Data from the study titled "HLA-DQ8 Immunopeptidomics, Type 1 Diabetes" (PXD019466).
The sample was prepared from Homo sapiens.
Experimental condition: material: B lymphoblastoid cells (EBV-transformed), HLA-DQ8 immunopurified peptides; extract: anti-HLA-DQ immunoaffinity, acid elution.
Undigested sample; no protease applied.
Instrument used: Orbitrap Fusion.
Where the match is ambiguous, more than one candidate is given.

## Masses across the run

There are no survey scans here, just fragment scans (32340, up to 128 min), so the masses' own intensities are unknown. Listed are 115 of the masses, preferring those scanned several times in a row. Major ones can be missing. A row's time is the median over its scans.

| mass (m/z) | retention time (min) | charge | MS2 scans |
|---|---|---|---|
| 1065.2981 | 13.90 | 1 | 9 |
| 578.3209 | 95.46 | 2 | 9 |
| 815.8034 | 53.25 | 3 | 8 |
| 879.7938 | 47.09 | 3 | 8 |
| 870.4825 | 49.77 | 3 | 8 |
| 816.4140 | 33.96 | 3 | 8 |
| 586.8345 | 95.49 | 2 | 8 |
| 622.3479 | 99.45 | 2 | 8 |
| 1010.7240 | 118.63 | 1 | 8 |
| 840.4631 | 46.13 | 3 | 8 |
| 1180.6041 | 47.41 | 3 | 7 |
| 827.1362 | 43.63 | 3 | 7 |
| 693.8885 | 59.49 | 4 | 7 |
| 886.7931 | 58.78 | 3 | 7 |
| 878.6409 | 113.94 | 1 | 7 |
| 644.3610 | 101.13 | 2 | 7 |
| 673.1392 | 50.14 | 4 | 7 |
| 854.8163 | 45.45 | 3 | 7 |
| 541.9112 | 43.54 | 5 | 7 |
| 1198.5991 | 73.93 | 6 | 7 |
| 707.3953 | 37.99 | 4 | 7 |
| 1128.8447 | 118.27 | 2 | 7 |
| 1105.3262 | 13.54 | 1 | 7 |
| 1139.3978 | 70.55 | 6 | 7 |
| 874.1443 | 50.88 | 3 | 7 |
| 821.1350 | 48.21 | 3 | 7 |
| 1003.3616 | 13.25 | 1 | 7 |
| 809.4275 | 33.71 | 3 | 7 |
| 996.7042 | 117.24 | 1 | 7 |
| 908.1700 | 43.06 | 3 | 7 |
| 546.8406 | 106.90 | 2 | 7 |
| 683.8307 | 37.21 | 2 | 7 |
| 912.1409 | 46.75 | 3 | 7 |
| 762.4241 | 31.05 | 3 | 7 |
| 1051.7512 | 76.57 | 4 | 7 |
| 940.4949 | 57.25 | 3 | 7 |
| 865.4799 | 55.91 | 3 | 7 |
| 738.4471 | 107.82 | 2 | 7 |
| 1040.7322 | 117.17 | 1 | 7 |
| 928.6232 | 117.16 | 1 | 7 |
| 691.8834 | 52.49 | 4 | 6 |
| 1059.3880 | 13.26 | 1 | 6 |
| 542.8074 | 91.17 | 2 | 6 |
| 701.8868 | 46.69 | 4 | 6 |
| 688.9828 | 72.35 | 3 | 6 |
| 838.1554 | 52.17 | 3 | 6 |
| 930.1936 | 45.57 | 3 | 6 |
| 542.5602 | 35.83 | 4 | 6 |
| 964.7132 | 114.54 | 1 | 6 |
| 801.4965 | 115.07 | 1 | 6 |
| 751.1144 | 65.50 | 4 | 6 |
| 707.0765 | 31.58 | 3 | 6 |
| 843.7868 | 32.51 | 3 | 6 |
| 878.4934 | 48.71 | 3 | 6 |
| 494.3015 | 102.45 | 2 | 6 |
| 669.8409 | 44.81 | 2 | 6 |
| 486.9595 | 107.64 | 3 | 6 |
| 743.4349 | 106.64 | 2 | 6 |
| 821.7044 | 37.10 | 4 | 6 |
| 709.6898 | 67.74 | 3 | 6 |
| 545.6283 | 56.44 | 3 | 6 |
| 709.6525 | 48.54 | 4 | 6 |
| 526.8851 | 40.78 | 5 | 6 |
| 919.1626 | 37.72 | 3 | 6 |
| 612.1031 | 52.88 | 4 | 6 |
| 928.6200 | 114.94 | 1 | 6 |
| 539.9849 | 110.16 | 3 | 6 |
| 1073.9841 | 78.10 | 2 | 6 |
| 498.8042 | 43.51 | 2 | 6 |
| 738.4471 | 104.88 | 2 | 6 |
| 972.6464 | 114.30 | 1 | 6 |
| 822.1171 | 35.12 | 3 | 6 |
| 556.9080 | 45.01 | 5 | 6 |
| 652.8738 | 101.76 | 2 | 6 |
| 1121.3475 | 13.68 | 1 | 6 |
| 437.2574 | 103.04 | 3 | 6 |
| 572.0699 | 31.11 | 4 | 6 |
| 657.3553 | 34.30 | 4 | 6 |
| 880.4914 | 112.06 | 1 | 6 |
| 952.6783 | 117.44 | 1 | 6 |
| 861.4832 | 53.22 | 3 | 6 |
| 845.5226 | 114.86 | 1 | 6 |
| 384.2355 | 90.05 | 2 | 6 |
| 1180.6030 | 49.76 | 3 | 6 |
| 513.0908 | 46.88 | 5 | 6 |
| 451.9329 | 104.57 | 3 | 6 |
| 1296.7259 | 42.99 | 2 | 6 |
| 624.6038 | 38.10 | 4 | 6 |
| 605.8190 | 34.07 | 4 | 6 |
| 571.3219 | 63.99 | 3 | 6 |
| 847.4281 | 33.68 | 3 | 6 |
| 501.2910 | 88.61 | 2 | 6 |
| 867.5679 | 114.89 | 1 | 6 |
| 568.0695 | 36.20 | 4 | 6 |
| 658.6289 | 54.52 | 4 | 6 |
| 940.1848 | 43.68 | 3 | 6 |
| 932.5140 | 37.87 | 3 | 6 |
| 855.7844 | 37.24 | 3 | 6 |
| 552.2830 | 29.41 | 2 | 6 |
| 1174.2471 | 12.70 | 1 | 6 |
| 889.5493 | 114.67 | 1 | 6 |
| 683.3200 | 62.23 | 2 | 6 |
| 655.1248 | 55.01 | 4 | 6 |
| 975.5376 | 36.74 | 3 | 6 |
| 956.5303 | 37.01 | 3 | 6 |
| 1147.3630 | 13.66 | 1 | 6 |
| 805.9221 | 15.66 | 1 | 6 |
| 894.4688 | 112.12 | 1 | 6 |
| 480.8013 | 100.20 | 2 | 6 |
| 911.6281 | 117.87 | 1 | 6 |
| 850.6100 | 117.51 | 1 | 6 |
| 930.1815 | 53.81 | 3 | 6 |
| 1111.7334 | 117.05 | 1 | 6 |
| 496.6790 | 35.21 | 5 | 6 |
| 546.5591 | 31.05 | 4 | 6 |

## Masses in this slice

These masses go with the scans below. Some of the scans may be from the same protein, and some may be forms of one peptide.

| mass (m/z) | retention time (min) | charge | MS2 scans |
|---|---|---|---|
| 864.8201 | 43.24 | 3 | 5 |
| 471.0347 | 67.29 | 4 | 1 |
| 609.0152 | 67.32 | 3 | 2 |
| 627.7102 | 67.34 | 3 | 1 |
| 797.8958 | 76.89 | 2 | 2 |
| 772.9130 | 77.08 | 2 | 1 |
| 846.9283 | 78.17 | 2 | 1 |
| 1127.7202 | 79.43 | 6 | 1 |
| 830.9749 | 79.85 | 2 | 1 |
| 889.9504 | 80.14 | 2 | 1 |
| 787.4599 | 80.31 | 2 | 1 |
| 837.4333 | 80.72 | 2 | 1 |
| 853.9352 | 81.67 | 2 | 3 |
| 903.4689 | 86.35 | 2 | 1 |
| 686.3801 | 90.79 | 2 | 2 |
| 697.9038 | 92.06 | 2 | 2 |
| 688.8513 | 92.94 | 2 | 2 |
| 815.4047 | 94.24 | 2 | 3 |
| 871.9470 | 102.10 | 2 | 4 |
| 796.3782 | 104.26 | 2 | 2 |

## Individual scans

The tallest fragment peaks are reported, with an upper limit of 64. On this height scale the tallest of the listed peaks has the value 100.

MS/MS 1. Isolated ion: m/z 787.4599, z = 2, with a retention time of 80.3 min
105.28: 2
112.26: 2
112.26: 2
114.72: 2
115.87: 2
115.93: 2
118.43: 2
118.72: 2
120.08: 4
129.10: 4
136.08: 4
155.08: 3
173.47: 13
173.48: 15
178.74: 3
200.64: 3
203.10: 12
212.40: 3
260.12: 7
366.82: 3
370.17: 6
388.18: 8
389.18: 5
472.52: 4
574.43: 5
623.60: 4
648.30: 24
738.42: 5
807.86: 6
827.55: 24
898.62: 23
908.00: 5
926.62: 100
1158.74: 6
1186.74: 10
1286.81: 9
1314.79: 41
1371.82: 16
Ion assignments:
203.10 → y2 +PS
260.12 → y3 +G
388.18 → y4 +Q
648.30 → y6 +PY
827.55 → b7
926.62 → b8 +V
1186.74 → b10 +PY
1314.79 → b11 +Q
1371.82 → b12 +G
370.17 → y4-H2O
898.62 → a8
1158.74 → a10
1286.81 → a11
155.08 → int GP
389.18 → int PYQ
120.08 → imm F
136.08 → imm Y
Peptide matches:
1. LFLVRVVVPYQGPS (confidence 0.90)
Protein: Sortilin-related receptor (SORL1, Q92673)

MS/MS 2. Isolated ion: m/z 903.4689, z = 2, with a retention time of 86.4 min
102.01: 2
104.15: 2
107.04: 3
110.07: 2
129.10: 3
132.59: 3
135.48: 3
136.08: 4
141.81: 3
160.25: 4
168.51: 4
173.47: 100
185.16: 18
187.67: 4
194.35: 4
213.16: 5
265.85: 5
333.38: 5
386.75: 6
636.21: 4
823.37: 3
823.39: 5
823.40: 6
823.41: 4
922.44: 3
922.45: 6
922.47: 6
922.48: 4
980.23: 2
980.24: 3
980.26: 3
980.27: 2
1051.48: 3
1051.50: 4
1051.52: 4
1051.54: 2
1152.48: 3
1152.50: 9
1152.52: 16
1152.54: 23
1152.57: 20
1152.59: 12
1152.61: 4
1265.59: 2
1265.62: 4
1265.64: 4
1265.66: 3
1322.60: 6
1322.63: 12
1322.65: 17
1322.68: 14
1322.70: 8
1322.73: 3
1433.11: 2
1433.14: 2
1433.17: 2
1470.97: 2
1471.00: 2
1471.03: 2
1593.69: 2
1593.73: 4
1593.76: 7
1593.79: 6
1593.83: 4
Ion assignments:
823.40 → y7
922.47 → y8 +V
1051.50 → y9 +E
1152.54 → y10 +T
1265.64 → y11 +I
1322.65 → y12 +G
1593.76 → y15 +GDV
213.16 → b2 +VL
185.16 → a2
Peptide matches:
1. VLGDVGITEVFSDRADL (confidence 0.90)
Protein: Alpha-1-antiproteinase (SERPINA1, P34955, Bos taurus), a common contaminant

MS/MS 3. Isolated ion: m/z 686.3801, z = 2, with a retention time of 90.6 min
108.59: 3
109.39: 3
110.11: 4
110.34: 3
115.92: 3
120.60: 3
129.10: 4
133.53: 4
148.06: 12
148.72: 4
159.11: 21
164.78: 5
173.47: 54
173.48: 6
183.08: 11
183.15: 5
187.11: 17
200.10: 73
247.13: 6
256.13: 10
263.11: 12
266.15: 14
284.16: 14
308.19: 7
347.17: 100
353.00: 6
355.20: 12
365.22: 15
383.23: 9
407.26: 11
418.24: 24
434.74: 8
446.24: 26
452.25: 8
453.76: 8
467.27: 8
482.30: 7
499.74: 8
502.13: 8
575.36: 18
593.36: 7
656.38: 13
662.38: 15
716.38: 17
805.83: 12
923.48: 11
Ion assignments:
148.06 → y1 +E
247.13 → y2 +V
716.38 → y7
200.10 → b2 +AQ
347.17 → b3 +F
446.24 → b4 +V
656.38 → b6 +PL
183.08 → b2-NH3
418.24 → a4
266.15 → int PVS-H2O
284.16 → int PVS
308.19 → int PLP
383.23 → int PVSV
407.26 → int VPLP
593.36 → int PLPVSV
Peptide matches:
1. AQFVPLPVSVSVE (confidence 0.95)
Protein: Alpha-2-HS-glycoprotein (AHSG, P12763, Bos taurus), a common contaminant

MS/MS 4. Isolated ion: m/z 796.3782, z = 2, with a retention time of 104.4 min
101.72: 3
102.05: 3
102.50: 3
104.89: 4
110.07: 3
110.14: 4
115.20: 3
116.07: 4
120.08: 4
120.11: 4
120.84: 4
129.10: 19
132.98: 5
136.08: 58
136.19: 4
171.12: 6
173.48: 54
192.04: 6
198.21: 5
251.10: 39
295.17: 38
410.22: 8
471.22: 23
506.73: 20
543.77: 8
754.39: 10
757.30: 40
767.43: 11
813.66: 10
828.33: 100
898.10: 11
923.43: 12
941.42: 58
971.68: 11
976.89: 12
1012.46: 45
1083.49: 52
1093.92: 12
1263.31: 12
Ion assignments:
295.17 → y2 +YI
757.30 → b7
828.33 → b8 +A
941.42 → b9 +L
1012.46 → b10 +A
1083.49 → b11 +A
102.05 → imm E
136.08 → imm Y
Peptide matches:
1. DPDTEQAALAAVDYI (confidence 0.90)
Protein: Alpha-2-HS-glycoprotein (AHSG, P12763, Bos taurus), a common contaminant

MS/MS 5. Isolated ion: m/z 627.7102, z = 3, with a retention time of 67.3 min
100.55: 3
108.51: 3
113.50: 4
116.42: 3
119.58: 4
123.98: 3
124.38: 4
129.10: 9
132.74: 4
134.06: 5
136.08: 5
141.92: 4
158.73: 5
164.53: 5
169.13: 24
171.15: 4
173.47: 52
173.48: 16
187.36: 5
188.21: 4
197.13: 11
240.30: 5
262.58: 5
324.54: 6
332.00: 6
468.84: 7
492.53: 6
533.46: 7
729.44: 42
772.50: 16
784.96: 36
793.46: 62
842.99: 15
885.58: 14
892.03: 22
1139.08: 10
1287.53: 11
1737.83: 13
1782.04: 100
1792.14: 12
Ion assignments:
772.50 → y6
885.58 → y7 +I
729.44 → y13 2+
793.46 → y14 2+ +Q
842.99 → y15 2+ +V
1782.04 → y16 +P
197.13 → b2 +VP
784.96 → y14-NH3 2+
169.13 → a2
Peptide matches:
1. VPVQDLGSTVIKEVLKR (confidence 0.90)
Protein: Acetyl-CoA acetyltransferase, cytosolic (ACAT2, Q9BWD1)

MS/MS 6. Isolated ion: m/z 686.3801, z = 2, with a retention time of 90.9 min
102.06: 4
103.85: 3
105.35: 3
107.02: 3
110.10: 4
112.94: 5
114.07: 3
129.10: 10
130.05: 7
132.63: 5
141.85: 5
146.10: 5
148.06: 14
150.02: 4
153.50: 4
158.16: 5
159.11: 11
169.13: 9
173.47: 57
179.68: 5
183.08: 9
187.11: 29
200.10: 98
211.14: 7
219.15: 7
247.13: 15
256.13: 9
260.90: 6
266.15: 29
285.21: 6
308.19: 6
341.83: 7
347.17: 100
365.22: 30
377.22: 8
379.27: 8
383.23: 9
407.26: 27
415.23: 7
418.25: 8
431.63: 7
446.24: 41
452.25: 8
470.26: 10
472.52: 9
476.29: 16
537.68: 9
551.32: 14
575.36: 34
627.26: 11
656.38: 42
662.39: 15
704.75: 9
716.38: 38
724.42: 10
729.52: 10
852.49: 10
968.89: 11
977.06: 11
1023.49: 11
Same precursor as scan 3 and at about the same time. Recurring here: scan 3's b2, b3, b4, b6, y1, y2 and y7.
Ion assignments:
148.06 → y1 +E
247.13 → y2 +V
716.38 → y7
200.10 → b2 +AQ
347.17 → b3 +F
446.24 → b4 +V
656.38 → b6 +PL
852.49 → b8 +PV
130.05 → y1-H2O
183.08 → b2-NH3
418.25 → a4
159.11 → int VS-CO
187.11 → int VS
211.14 → int PL
308.19 → int PLP
407.26 → int VPLP
470.26 → int PVSVS
102.06 → imm E
Peptide matches:
1. AQFVPLPVSVSVE (confidence 0.98)
Protein: Alpha-2-HS-glycoprotein (AHSG, P12763, Bos taurus), a common contaminant

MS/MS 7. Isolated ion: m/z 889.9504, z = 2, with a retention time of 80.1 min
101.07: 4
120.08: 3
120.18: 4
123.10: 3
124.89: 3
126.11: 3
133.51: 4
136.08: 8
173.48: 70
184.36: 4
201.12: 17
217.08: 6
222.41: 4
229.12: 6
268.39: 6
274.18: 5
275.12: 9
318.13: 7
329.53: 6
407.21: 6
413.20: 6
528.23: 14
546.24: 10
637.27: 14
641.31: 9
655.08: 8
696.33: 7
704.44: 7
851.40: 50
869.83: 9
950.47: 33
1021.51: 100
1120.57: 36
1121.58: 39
Ion assignments:
637.27 → y6
851.40 → y8 +TI
950.47 → y9 +V
1021.51 → y10 +A
1120.57 → y11 +V
229.12 → b2 +DI
546.24 → b5 +TDT
275.12 → y2-H2O
528.23 → b5-H2O
641.31 → b6-H2O
201.12 → a2
217.08 → int TD
318.13 → int TDT
1121.58 → y11 iso1
Peptide matches:
1. DITDTLVAVTISEGAHH (confidence 0.90)
Protein: Lysosomal Pro-X carboxypeptidase (PRCP, P42785)

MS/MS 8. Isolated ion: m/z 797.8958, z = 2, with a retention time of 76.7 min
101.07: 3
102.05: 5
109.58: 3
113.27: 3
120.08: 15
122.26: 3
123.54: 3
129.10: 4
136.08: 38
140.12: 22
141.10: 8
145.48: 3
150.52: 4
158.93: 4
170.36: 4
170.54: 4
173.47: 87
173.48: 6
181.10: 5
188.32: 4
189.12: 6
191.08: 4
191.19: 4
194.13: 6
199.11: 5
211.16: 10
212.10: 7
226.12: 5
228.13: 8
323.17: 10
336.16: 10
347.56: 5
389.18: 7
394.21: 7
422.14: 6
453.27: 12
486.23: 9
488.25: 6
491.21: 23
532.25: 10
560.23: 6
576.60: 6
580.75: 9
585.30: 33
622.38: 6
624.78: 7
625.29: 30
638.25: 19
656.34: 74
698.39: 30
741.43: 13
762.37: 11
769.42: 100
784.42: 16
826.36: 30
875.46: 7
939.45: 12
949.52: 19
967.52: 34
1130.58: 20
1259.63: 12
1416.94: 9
Ion assignments:
189.12 → y2 +AV
336.16 → y3 +M(ox)
826.36 → y7
939.45 → y8 +L
394.21 → b4
656.34 → b6 +YV
769.42 → b7 +L
967.52 → b9 +PT
1130.58 → b10 +Y
1259.63 → b11 +E
762.37 → y7-CH4SO
949.52 → b9-H2O
141.10 → a2
741.43 → a7
181.10 → int PT-H2O
199.11 → int PT
226.12 → int PQ
323.17 → int PPQ
389.18 → int PQY
486.23 → int PPQY
488.25 → int PQYV
491.21 → int PTYE
585.30 → int PPQYV
638.25 → int PTYEM(ox)
698.39 → int PPQYVL
101.07 → imm Q
102.05 → imm E
136.08 → imm Y
Peptide matches:
1. APPQYVLPTYEM(ox)AV (confidence 0.99)
Protein: Lysosomal-associated transmembrane protein 4A (LAPTM4A, Q15012)

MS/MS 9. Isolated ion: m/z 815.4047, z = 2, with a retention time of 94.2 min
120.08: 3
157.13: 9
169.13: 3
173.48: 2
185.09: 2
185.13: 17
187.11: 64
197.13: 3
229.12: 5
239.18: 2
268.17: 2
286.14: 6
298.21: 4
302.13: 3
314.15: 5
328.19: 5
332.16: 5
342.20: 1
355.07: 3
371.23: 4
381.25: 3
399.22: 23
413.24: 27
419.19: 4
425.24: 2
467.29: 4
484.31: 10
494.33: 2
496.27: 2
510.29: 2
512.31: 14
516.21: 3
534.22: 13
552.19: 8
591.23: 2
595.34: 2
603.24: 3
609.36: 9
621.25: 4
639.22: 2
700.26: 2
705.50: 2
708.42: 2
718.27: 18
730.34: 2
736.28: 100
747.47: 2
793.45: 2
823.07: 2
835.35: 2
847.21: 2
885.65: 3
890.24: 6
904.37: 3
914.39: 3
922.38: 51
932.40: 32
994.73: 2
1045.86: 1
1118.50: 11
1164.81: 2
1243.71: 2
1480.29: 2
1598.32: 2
Ion assignments:
187.11 → y2 +PA
302.13 → y3 +D
591.23 → y6 +SDS
922.38 → y9 +PSF
1118.50 → y11 +PV
185.13 → b2 +AI
298.21 → b3 +I
413.24 → b4 +D
512.31 → b5 +V
609.36 → b6 +P
708.42 → b7 +V
904.37 → y9-H2O
157.13 → a2
484.31 → a5
169.13 → int VP-CO
185.09 → int PS
197.13 → int VP
229.12 → int ID
314.15 → int PSF-H2O
328.19 → int IDV
332.16 → int PSF
342.20 → int IID
419.19 → int PSFS
425.24 → int IDVP
534.22 → int PSFSD
621.25 → int PSFSDS
120.08 → imm F
Peptide matches:
1. AIIDVPVPSFSDSDPA (confidence 0.99)
Protein: Integral membrane protein 2A (ITM2A, O43736)

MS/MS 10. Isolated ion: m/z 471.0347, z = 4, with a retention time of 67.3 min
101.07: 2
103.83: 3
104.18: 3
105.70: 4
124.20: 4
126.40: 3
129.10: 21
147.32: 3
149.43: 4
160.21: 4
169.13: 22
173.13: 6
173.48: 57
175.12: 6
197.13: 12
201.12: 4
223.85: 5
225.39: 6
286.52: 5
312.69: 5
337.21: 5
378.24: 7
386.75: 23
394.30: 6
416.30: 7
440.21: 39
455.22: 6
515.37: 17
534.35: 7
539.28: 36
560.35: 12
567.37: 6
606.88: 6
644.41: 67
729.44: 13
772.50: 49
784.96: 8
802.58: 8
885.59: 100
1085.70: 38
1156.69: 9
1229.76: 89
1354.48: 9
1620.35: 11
The same neutral mass as scan 5, in a different charge state and at about the same time. The peaks in common include that scan's b2, y6, y7 and y13 2+.
Ion assignments:
175.12 → y1 +R
416.30 → y3 +LK
515.37 → y4 +V
644.41 → y5 +E
772.50 → y6 +K
386.75 → y6 2+
885.59 → y7 +I
1085.70 → y9 +TV
1229.76 → y11 +GS
729.44 → y13 2+ +DL
197.13 → b2 +VP
539.28 → b5 +VQD
378.24 → y6-NH3 2+
534.35 → y9-H2O 2+
169.13 → a2
173.13 → int TV-CO
201.12 → int TV
440.21 → int PVQD
101.07 → imm Q
Peptide matches:
1. VPVQDLGSTVIKEVLKR (confidence 0.99)
Protein: Acetyl-CoA acetyltransferase, cytosolic (ACAT2, Q9BWD1)

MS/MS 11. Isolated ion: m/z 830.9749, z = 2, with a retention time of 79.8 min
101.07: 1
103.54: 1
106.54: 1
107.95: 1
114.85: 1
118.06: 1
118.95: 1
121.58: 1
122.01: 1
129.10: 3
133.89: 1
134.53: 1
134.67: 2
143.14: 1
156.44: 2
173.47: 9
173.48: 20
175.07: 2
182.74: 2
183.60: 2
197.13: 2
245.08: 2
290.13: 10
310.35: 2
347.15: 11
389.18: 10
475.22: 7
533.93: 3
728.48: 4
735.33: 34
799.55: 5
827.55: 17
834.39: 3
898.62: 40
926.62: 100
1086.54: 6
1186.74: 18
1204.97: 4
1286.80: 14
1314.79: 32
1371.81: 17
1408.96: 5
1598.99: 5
Against scan 1, the neutral mass is about 87.03 Da heavier. Recurring here: scan 1's b7, b8, b10, b11 and b12. Moved by the same mass: that scan's y2 to 290.13 (y3 here), y3 to 347.15 (y4 here), y4 to 475.22 (y5 here), y6 to 735.33 (y7 here).
Ion assignments:
290.13 → y3 +PSS
347.15 → y4 +G
475.22 → y5 +Q
735.33 → y7 +PY
834.39 → y8 +V
728.48 → b6
827.55 → b7 +V
926.62 → b8 +V
1186.74 → b10 +PY
1314.79 → b11 +Q
1371.81 → b12 +G
175.07 → y2-H2O
799.55 → a7
898.62 → a8
1286.80 → a11
197.13 → int VP
389.18 → int PYQ
101.07 → imm Q
Peptide matches:
1. LFLVRVVVPYQGPSS (confidence 0.90)
Protein: Sortilin-related receptor (SORL1, Q92673)

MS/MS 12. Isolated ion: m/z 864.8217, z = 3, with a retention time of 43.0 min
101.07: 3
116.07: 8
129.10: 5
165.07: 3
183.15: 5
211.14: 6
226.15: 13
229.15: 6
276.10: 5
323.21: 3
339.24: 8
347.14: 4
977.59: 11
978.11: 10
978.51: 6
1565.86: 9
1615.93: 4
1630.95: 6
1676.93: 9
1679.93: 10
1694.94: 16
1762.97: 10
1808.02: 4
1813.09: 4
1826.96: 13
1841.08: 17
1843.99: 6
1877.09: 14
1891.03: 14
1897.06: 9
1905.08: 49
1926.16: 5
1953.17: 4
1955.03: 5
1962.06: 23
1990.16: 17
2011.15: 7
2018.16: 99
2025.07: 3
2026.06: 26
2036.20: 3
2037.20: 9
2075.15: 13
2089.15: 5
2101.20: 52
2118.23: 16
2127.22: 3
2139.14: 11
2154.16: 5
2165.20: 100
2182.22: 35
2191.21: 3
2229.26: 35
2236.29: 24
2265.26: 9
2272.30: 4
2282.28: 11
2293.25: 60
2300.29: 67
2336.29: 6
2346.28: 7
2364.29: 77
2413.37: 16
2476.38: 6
Ion assignments: none
Peptide matches: no confident match

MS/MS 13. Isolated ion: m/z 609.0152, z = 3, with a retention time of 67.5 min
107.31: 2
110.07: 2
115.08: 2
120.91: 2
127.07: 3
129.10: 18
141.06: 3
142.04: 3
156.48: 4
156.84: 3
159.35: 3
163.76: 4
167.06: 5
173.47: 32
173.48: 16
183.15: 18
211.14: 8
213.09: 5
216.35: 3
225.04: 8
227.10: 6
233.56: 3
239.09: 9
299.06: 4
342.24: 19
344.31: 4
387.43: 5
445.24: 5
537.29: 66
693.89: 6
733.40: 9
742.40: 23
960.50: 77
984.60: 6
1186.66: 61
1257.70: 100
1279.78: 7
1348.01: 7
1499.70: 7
Ion assignments:
342.24 → y3 +PLL
445.24 → b7 2+
960.50 → b8 +A
537.29 → b9 2+ +L
1186.66 → b10 +L
1257.70 → b11 +A
742.40 → b13 2+ +PE
733.40 → b13-H2O 2+
183.15 → int PL-CO
211.14 → int PL
227.10 → int PE
110.07 → imm H
Peptide matches:
1. HPRQEQIALLAPEPLL (confidence 0.90)
Protein: Endoplasmic reticulum aminopeptidase 1 (ERAP1, Q9NZ08)

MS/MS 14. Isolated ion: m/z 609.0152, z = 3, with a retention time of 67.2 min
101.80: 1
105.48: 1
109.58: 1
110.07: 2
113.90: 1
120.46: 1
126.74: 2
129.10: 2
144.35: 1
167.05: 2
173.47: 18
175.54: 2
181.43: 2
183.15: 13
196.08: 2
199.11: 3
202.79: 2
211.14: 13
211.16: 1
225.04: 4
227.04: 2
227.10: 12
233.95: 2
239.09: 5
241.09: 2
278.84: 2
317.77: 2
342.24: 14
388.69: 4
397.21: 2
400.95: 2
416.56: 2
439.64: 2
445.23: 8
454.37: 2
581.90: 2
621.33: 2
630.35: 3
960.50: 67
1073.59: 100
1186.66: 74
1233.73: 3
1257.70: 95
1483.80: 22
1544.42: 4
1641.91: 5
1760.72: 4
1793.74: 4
Same precursor as scan 13 and at about the same time. The peaks in common include that scan's b7 2+, b8, b10, b11 and y3.
Ion assignments:
342.24 → y3 +PLL
388.69 → b6 2+
445.23 → b7 2+ +I
960.50 → b8 +A
1073.59 → b9 +L
1186.66 → b10 +L
1257.70 → b11 +A
1483.80 → b13 +PE
183.15 → int PL-CO
199.11 → int PE-CO
211.14 → int PL
227.10 → int PE
110.07 → imm H
Peptide matches:
1. HPRQEQIALLAPEPLL (confidence 0.90)
Protein: Endoplasmic reticulum aminopeptidase 1 (ERAP1, Q9NZ08)

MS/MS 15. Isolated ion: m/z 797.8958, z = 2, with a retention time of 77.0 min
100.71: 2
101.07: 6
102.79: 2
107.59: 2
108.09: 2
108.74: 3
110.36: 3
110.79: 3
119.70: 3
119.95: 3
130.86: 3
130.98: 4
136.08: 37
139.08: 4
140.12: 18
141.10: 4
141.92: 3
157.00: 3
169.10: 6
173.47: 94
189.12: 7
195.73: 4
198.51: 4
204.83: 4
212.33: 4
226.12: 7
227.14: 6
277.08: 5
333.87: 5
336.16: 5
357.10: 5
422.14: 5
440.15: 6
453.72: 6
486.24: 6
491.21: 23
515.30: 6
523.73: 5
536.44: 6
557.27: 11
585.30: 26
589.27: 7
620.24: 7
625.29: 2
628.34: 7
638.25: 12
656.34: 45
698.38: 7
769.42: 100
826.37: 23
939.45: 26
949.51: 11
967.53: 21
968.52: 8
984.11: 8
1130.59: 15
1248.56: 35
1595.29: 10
The same precursor as scan 8 and at about the same time. Recurring here: scan 8's b6, b7, b9, b10, y2, y3, y7 and y8.
Ion assignments:
189.12 → y2 +AV
336.16 → y3 +M(ox)
826.37 → y7
939.45 → y8 +L
169.10 → b2 +AP
557.27 → b5 +PQY
656.34 → b6 +V
769.42 → b7 +L
967.53 → b9 +PT
1130.59 → b10 +Y
949.51 → b9-H2O
141.10 → a2
628.34 → a6
226.12 → int PQ
277.08 → int EM(ox)
422.14 → int YEM(ox)-H2O
440.15 → int YEM(ox)
486.24 → int PPQY
491.21 → int PTYE
585.30 → int PPQYV
638.25 → int PTYEM(ox)
698.38 → int PPQYVL
101.07 → imm Q
136.08 → imm Y
Peptide matches:
1. APPQYVLPTYEM(ox)AV (confidence 0.99)
Protein: Lysosomal-associated transmembrane protein 4A (LAPTM4A, Q15012)

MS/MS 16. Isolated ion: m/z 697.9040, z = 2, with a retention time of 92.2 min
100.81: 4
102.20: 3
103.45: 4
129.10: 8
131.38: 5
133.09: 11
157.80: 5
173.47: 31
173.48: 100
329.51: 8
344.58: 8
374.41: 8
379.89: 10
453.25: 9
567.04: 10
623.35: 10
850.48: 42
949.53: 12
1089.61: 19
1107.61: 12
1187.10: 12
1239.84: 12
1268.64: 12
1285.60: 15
Ion assignments:
453.25 → b6
623.35 → b8 +VA
850.48 → b11 +GAV
949.53 → b12 +V
1107.61 → b14 +GT
1089.61 → b14-H2O
Peptide matches:
1. GPGAAVVAGAVVGTLVG (confidence 0.90)
Protein: Endothelial cell-selective adhesion molecule (ESAM, Q96AP7)

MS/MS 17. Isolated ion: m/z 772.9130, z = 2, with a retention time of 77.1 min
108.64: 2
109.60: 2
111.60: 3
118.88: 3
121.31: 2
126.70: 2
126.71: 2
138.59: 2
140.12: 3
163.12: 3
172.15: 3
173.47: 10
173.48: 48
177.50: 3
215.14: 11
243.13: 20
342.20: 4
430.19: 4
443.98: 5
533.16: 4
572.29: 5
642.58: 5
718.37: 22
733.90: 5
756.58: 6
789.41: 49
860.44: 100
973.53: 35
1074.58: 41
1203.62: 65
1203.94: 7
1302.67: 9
Ion assignments:
718.37 → y6
789.41 → y7 +A
860.44 → y8 +A
973.53 → y9 +I
1074.58 → y10 +T
1203.62 → y11 +E
1302.67 → y12 +V
243.13 → b2 +EL
342.20 → b3 +V
572.29 → b5 +ET
215.14 → a2
Peptide matches:
1. ELVETIAATAREIE (confidence 0.99)
Protein: Pyridoxal-dependent decarboxylase domain-containing protein 1 (PDXDC1, Q6P996)

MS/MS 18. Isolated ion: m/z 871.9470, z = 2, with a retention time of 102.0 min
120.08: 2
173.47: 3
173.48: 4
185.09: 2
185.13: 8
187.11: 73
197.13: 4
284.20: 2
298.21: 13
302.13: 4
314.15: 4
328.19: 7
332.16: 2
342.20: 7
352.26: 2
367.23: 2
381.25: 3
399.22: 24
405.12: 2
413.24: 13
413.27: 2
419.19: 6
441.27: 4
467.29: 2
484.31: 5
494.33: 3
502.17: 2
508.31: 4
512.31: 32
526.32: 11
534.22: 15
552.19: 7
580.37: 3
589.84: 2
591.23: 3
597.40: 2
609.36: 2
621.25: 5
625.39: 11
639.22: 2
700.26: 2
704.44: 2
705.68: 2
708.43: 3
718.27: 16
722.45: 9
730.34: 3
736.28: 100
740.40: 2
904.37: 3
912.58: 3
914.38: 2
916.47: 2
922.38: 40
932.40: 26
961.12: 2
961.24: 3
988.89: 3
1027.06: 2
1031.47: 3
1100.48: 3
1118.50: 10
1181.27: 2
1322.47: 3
Relative to scan 9, the neutral mass is about 113.08 Da heavier. Recurring here: that scan's y2, y3, y6, y9 and y11. Shifted by that mass: scan 9's b2 to 298.21 (b3 here), b4 to 526.32 (b5 here), b5 to 625.39 (b6 here), b6 to 722.45 (b7 here).
Ion assignments:
187.11 → y2 +PA
302.13 → y3 +D
591.23 → y6 +SDS
922.38 → y9 +PSF
1118.50 → y11 +PV
185.13 → b2 +IA
298.21 → b3 +I
526.32 → b5 +ID
625.39 → b6 +V
722.45 → b7 +P
904.37 → y9-H2O
1100.48 → y11-H2O
508.31 → b5-H2O
704.44 → b7-H2O
597.40 → a6
314.15 → int PSF-H2O
328.19 → int IDV
332.16 → int PSF
342.20 → int IID
405.12 → int SDSD
413.24 → int AIID
419.19 → int PSFS
441.27 → int IIDV
534.22 → int PSFSD
621.25 → int PSFSDS
120.08 → imm F
Peptide matches:
1. IAIIDVPVPSFSDSDPA (confidence 0.99)
Protein: Integral membrane protein 2A (ITM2A, O43736)

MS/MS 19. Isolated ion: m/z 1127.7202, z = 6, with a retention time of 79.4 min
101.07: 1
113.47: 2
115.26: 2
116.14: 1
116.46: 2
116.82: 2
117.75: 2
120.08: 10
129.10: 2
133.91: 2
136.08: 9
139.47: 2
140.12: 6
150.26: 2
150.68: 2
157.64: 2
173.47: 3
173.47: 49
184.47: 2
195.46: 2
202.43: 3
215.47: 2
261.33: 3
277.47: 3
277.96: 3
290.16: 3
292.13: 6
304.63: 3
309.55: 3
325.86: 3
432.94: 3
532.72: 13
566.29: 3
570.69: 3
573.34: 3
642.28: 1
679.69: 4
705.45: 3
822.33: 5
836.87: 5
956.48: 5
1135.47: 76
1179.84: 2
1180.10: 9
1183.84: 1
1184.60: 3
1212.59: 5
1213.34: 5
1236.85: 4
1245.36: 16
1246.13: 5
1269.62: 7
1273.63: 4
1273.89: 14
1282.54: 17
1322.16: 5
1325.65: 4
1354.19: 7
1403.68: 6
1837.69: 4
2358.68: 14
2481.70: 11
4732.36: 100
Ion assignments: none
Peptide matches: unassigned

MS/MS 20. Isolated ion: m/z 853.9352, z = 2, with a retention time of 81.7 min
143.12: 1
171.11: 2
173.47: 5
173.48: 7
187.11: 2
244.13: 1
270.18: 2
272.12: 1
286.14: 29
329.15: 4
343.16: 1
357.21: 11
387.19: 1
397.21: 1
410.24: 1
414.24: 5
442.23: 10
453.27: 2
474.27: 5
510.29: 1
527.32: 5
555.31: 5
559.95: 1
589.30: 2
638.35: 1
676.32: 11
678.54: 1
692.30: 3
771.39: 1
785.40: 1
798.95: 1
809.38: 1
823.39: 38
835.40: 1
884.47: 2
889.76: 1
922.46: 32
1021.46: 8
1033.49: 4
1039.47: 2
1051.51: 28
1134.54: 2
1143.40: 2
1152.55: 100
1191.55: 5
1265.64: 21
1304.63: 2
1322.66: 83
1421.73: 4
Against scan 2, the neutral mass is about 99.07 Da lighter. The peaks in common include that scan's y7, y8, y9, y10, y11 and y12.
Ion assignments:
474.27 → y4
589.30 → y5 +D
676.32 → y6 +S
823.39 → y7 +F
922.46 → y8 +V
1051.51 → y9 +E
1152.55 → y10 +T
1265.64 → y11 +I
1322.66 → y12 +G
1421.73 → y13 +V
171.11 → b2 +LG
286.14 → b3 +D
442.23 → b5 +VG
555.31 → b6 +I
785.40 → b8 +TE
884.47 → b9 +V
1033.49 → y9-H2O
1134.54 → y10-H2O
638.35 → b7-H2O
143.12 → a2
414.24 → a5
527.32 → a6
270.18 → int VGI
272.12 → int GDV
329.15 → int GDVG
Peptide matches:
1. LGDVGITEVFSDRADL (confidence 0.99)
Protein: Alpha-1-antiproteinase (SERPINA1, P34955, Bos taurus), a common contaminant

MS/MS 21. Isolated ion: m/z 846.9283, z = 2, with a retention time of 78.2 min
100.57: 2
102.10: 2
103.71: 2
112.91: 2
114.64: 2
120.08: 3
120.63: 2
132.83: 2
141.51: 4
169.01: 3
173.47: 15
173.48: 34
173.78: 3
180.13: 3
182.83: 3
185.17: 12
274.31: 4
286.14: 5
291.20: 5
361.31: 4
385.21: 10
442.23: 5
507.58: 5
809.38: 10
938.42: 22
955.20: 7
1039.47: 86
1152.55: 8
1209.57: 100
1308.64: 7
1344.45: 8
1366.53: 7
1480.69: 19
Relative to scan 2, the neutral mass is about 113.08 Da lighter. Shifted by that mass: that scan's y8 to 809.38 (y7 here), y9 to 938.42 (y8 here), y10 to 1039.47 (y9 here), y11 to 1152.55 (y10 here), y12 to 1209.57 (y11 here).
Ion assignments:
809.38 → y7
938.42 → y8 +E
1039.47 → y9 +T
1152.55 → y10 +I
1209.57 → y11 +G
1308.64 → y12 +V
1480.69 → y14 +GD
385.21 → b4
185.17 → a2
286.14 → int LGD
120.08 → imm F
Peptide matches:
1. VLGDVGITEVFSDRAD (confidence 0.90)
Protein: Alpha-1-antiproteinase (SERPINA1, P34955, Bos taurus), a common contaminant

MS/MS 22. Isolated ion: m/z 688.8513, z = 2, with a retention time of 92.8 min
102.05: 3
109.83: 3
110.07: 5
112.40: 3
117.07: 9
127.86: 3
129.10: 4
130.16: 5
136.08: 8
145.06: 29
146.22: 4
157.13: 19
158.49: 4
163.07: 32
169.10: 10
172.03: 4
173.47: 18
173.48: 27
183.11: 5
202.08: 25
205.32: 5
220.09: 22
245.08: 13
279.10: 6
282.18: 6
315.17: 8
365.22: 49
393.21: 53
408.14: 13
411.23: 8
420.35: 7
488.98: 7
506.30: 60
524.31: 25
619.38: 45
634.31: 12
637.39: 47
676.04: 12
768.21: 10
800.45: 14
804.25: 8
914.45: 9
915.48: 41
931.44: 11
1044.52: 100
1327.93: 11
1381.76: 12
Ion assignments:
163.07 → y2 +SG
220.09 → y3 +G
411.23 → b4
524.31 → b5 +L
637.39 → b6 +L
800.45 → b7 +Y
915.48 → b8 +D
1044.52 → b9 +E
145.06 → y2-H2O
202.08 → y3-H2O
315.17 → y4-H2O
393.21 → b4-H2O
506.30 → b5-H2O
619.38 → b6-H2O
102.05 → a1
169.10 → int PA
245.08 → int DE
279.10 → int YD
282.18 → int PAI
408.14 → int YDE
136.08 → imm Y
Peptide matches:
1. EPAILLYDELGSG (confidence 0.99)
Protein: Sortilin-related receptor (SORL1, Q92673)

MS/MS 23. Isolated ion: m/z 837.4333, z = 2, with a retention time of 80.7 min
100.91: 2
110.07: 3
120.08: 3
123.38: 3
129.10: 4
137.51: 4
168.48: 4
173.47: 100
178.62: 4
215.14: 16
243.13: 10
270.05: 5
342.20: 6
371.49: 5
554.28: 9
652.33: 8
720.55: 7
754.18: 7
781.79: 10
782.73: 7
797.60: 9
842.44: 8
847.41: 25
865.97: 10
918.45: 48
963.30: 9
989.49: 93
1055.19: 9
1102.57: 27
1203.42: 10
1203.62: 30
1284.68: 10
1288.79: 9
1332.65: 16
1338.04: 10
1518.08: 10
Against scan 17, the neutral mass is about 129.04 Da heavier. Shared peaks include scan 17's b2 and b3. Shifted by that mass: scan 17's y6 to 847.41 (y7 here), y7 to 918.45 (y8 here), y8 to 989.49 (y9 here), y9 to 1102.57 (y10 here), y10 to 1203.62 (y11 here).
Ion assignments:
847.41 → y7
918.45 → y8 +A
989.49 → y9 +A
1102.57 → y10 +I
1203.62 → y11 +T
1332.65 → y12 +E
243.13 → b2 +EL
342.20 → b3 +V
1284.68 → b12
554.28 → b5-H2O
215.14 → a2
Peptide matches:
1. ELVETIAATAREIEE (confidence 0.99)
Protein: Pyridoxal-dependent decarboxylase domain-containing protein 1 (PDXDC1, Q6P996)

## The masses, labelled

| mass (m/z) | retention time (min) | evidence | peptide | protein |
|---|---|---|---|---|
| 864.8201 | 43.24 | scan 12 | no label | - |
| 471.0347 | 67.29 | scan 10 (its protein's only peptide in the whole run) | VPVQDLGSTVIKEVLKR | ACAT2 (rests on one peptide) |
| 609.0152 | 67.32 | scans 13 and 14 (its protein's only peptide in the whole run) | HPRQEQIALLAPEPLL | ERAP1 (rests on one peptide) |
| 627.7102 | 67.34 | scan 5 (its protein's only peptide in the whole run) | VPVQDLGSTVIKEVLKR | ACAT2 (rests on one peptide) |
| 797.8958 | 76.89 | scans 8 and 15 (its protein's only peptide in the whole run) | APPQYVLPTYEM(ox)AV | LAPTM4A (rests on one peptide) |
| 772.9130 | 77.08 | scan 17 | ELVETIAATAREIE | PDXDC1 |
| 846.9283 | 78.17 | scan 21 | VLGDVGITEVFSDRAD | SERPINA1 of Bos taurus, a contaminant |
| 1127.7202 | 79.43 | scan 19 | no label | - |
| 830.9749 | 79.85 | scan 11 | LFLVRVVVPYQGPSS | SORL1 |
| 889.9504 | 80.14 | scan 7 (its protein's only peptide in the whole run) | DITDTLVAVTISEGAHH | PRCP (rests on one peptide) |
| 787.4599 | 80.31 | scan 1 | LFLVRVVVPYQGPS | SORL1 |
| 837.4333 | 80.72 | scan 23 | ELVETIAATAREIEE | PDXDC1 |
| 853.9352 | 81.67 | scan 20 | LGDVGITEVFSDRADL | SERPINA1 of Bos taurus, a contaminant |
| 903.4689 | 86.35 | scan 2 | VLGDVGITEVFSDRADL | SERPINA1 of Bos taurus, a contaminant |
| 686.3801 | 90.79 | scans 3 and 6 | AQFVPLPVSVSVE | AHSG of Bos taurus, a contaminant |
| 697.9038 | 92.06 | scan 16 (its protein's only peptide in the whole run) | GPGAAVVAGAVVGTLVG | ESAM (rests on one peptide) |
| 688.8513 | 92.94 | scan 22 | EPAILLYDELGSG | SORL1 |
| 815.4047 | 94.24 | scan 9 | AIIDVPVPSFSDSDPA | ITM2A |
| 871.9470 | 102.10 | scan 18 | IAIIDVPVPSFSDSDPA | ITM2A |
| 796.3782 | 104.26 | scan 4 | DPDTEQAALAAVDYI | AHSG of Bos taurus, a contaminant |

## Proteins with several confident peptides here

- Scans 1, 11 and 22: 3 peptides of Sortilin-related receptor (SORL1, Q92673). These scans cover residues 1906-1920 and 2110-2122 of its 2214 residues.
- Scans 2, 20 and 21: 3 peptides of Alpha-1-antiproteinase (SERPINA1, P34955, Bos taurus), a common contaminant. These scans cover residues 324-340 of its 416 residues.
- Scans 3, 4 and 6: 2 peptides of Alpha-2-HS-glycoprotein (AHSG, P12763, Bos taurus), a common contaminant. These scans cover residues 34-48 and 188-200 of its 359 residues.
- Scans 9 and 18: 2 peptides of Integral membrane protein 2A (ITM2A, O43736). These scans cover residues 123-139 of its 263 residues.
- Scans 17 and 23: 2 peptides of Pyridoxal-dependent decarboxylase domain-containing protein 1 (PDXDC1, Q6P996). These scans cover residues 587-601 of its 788 residues.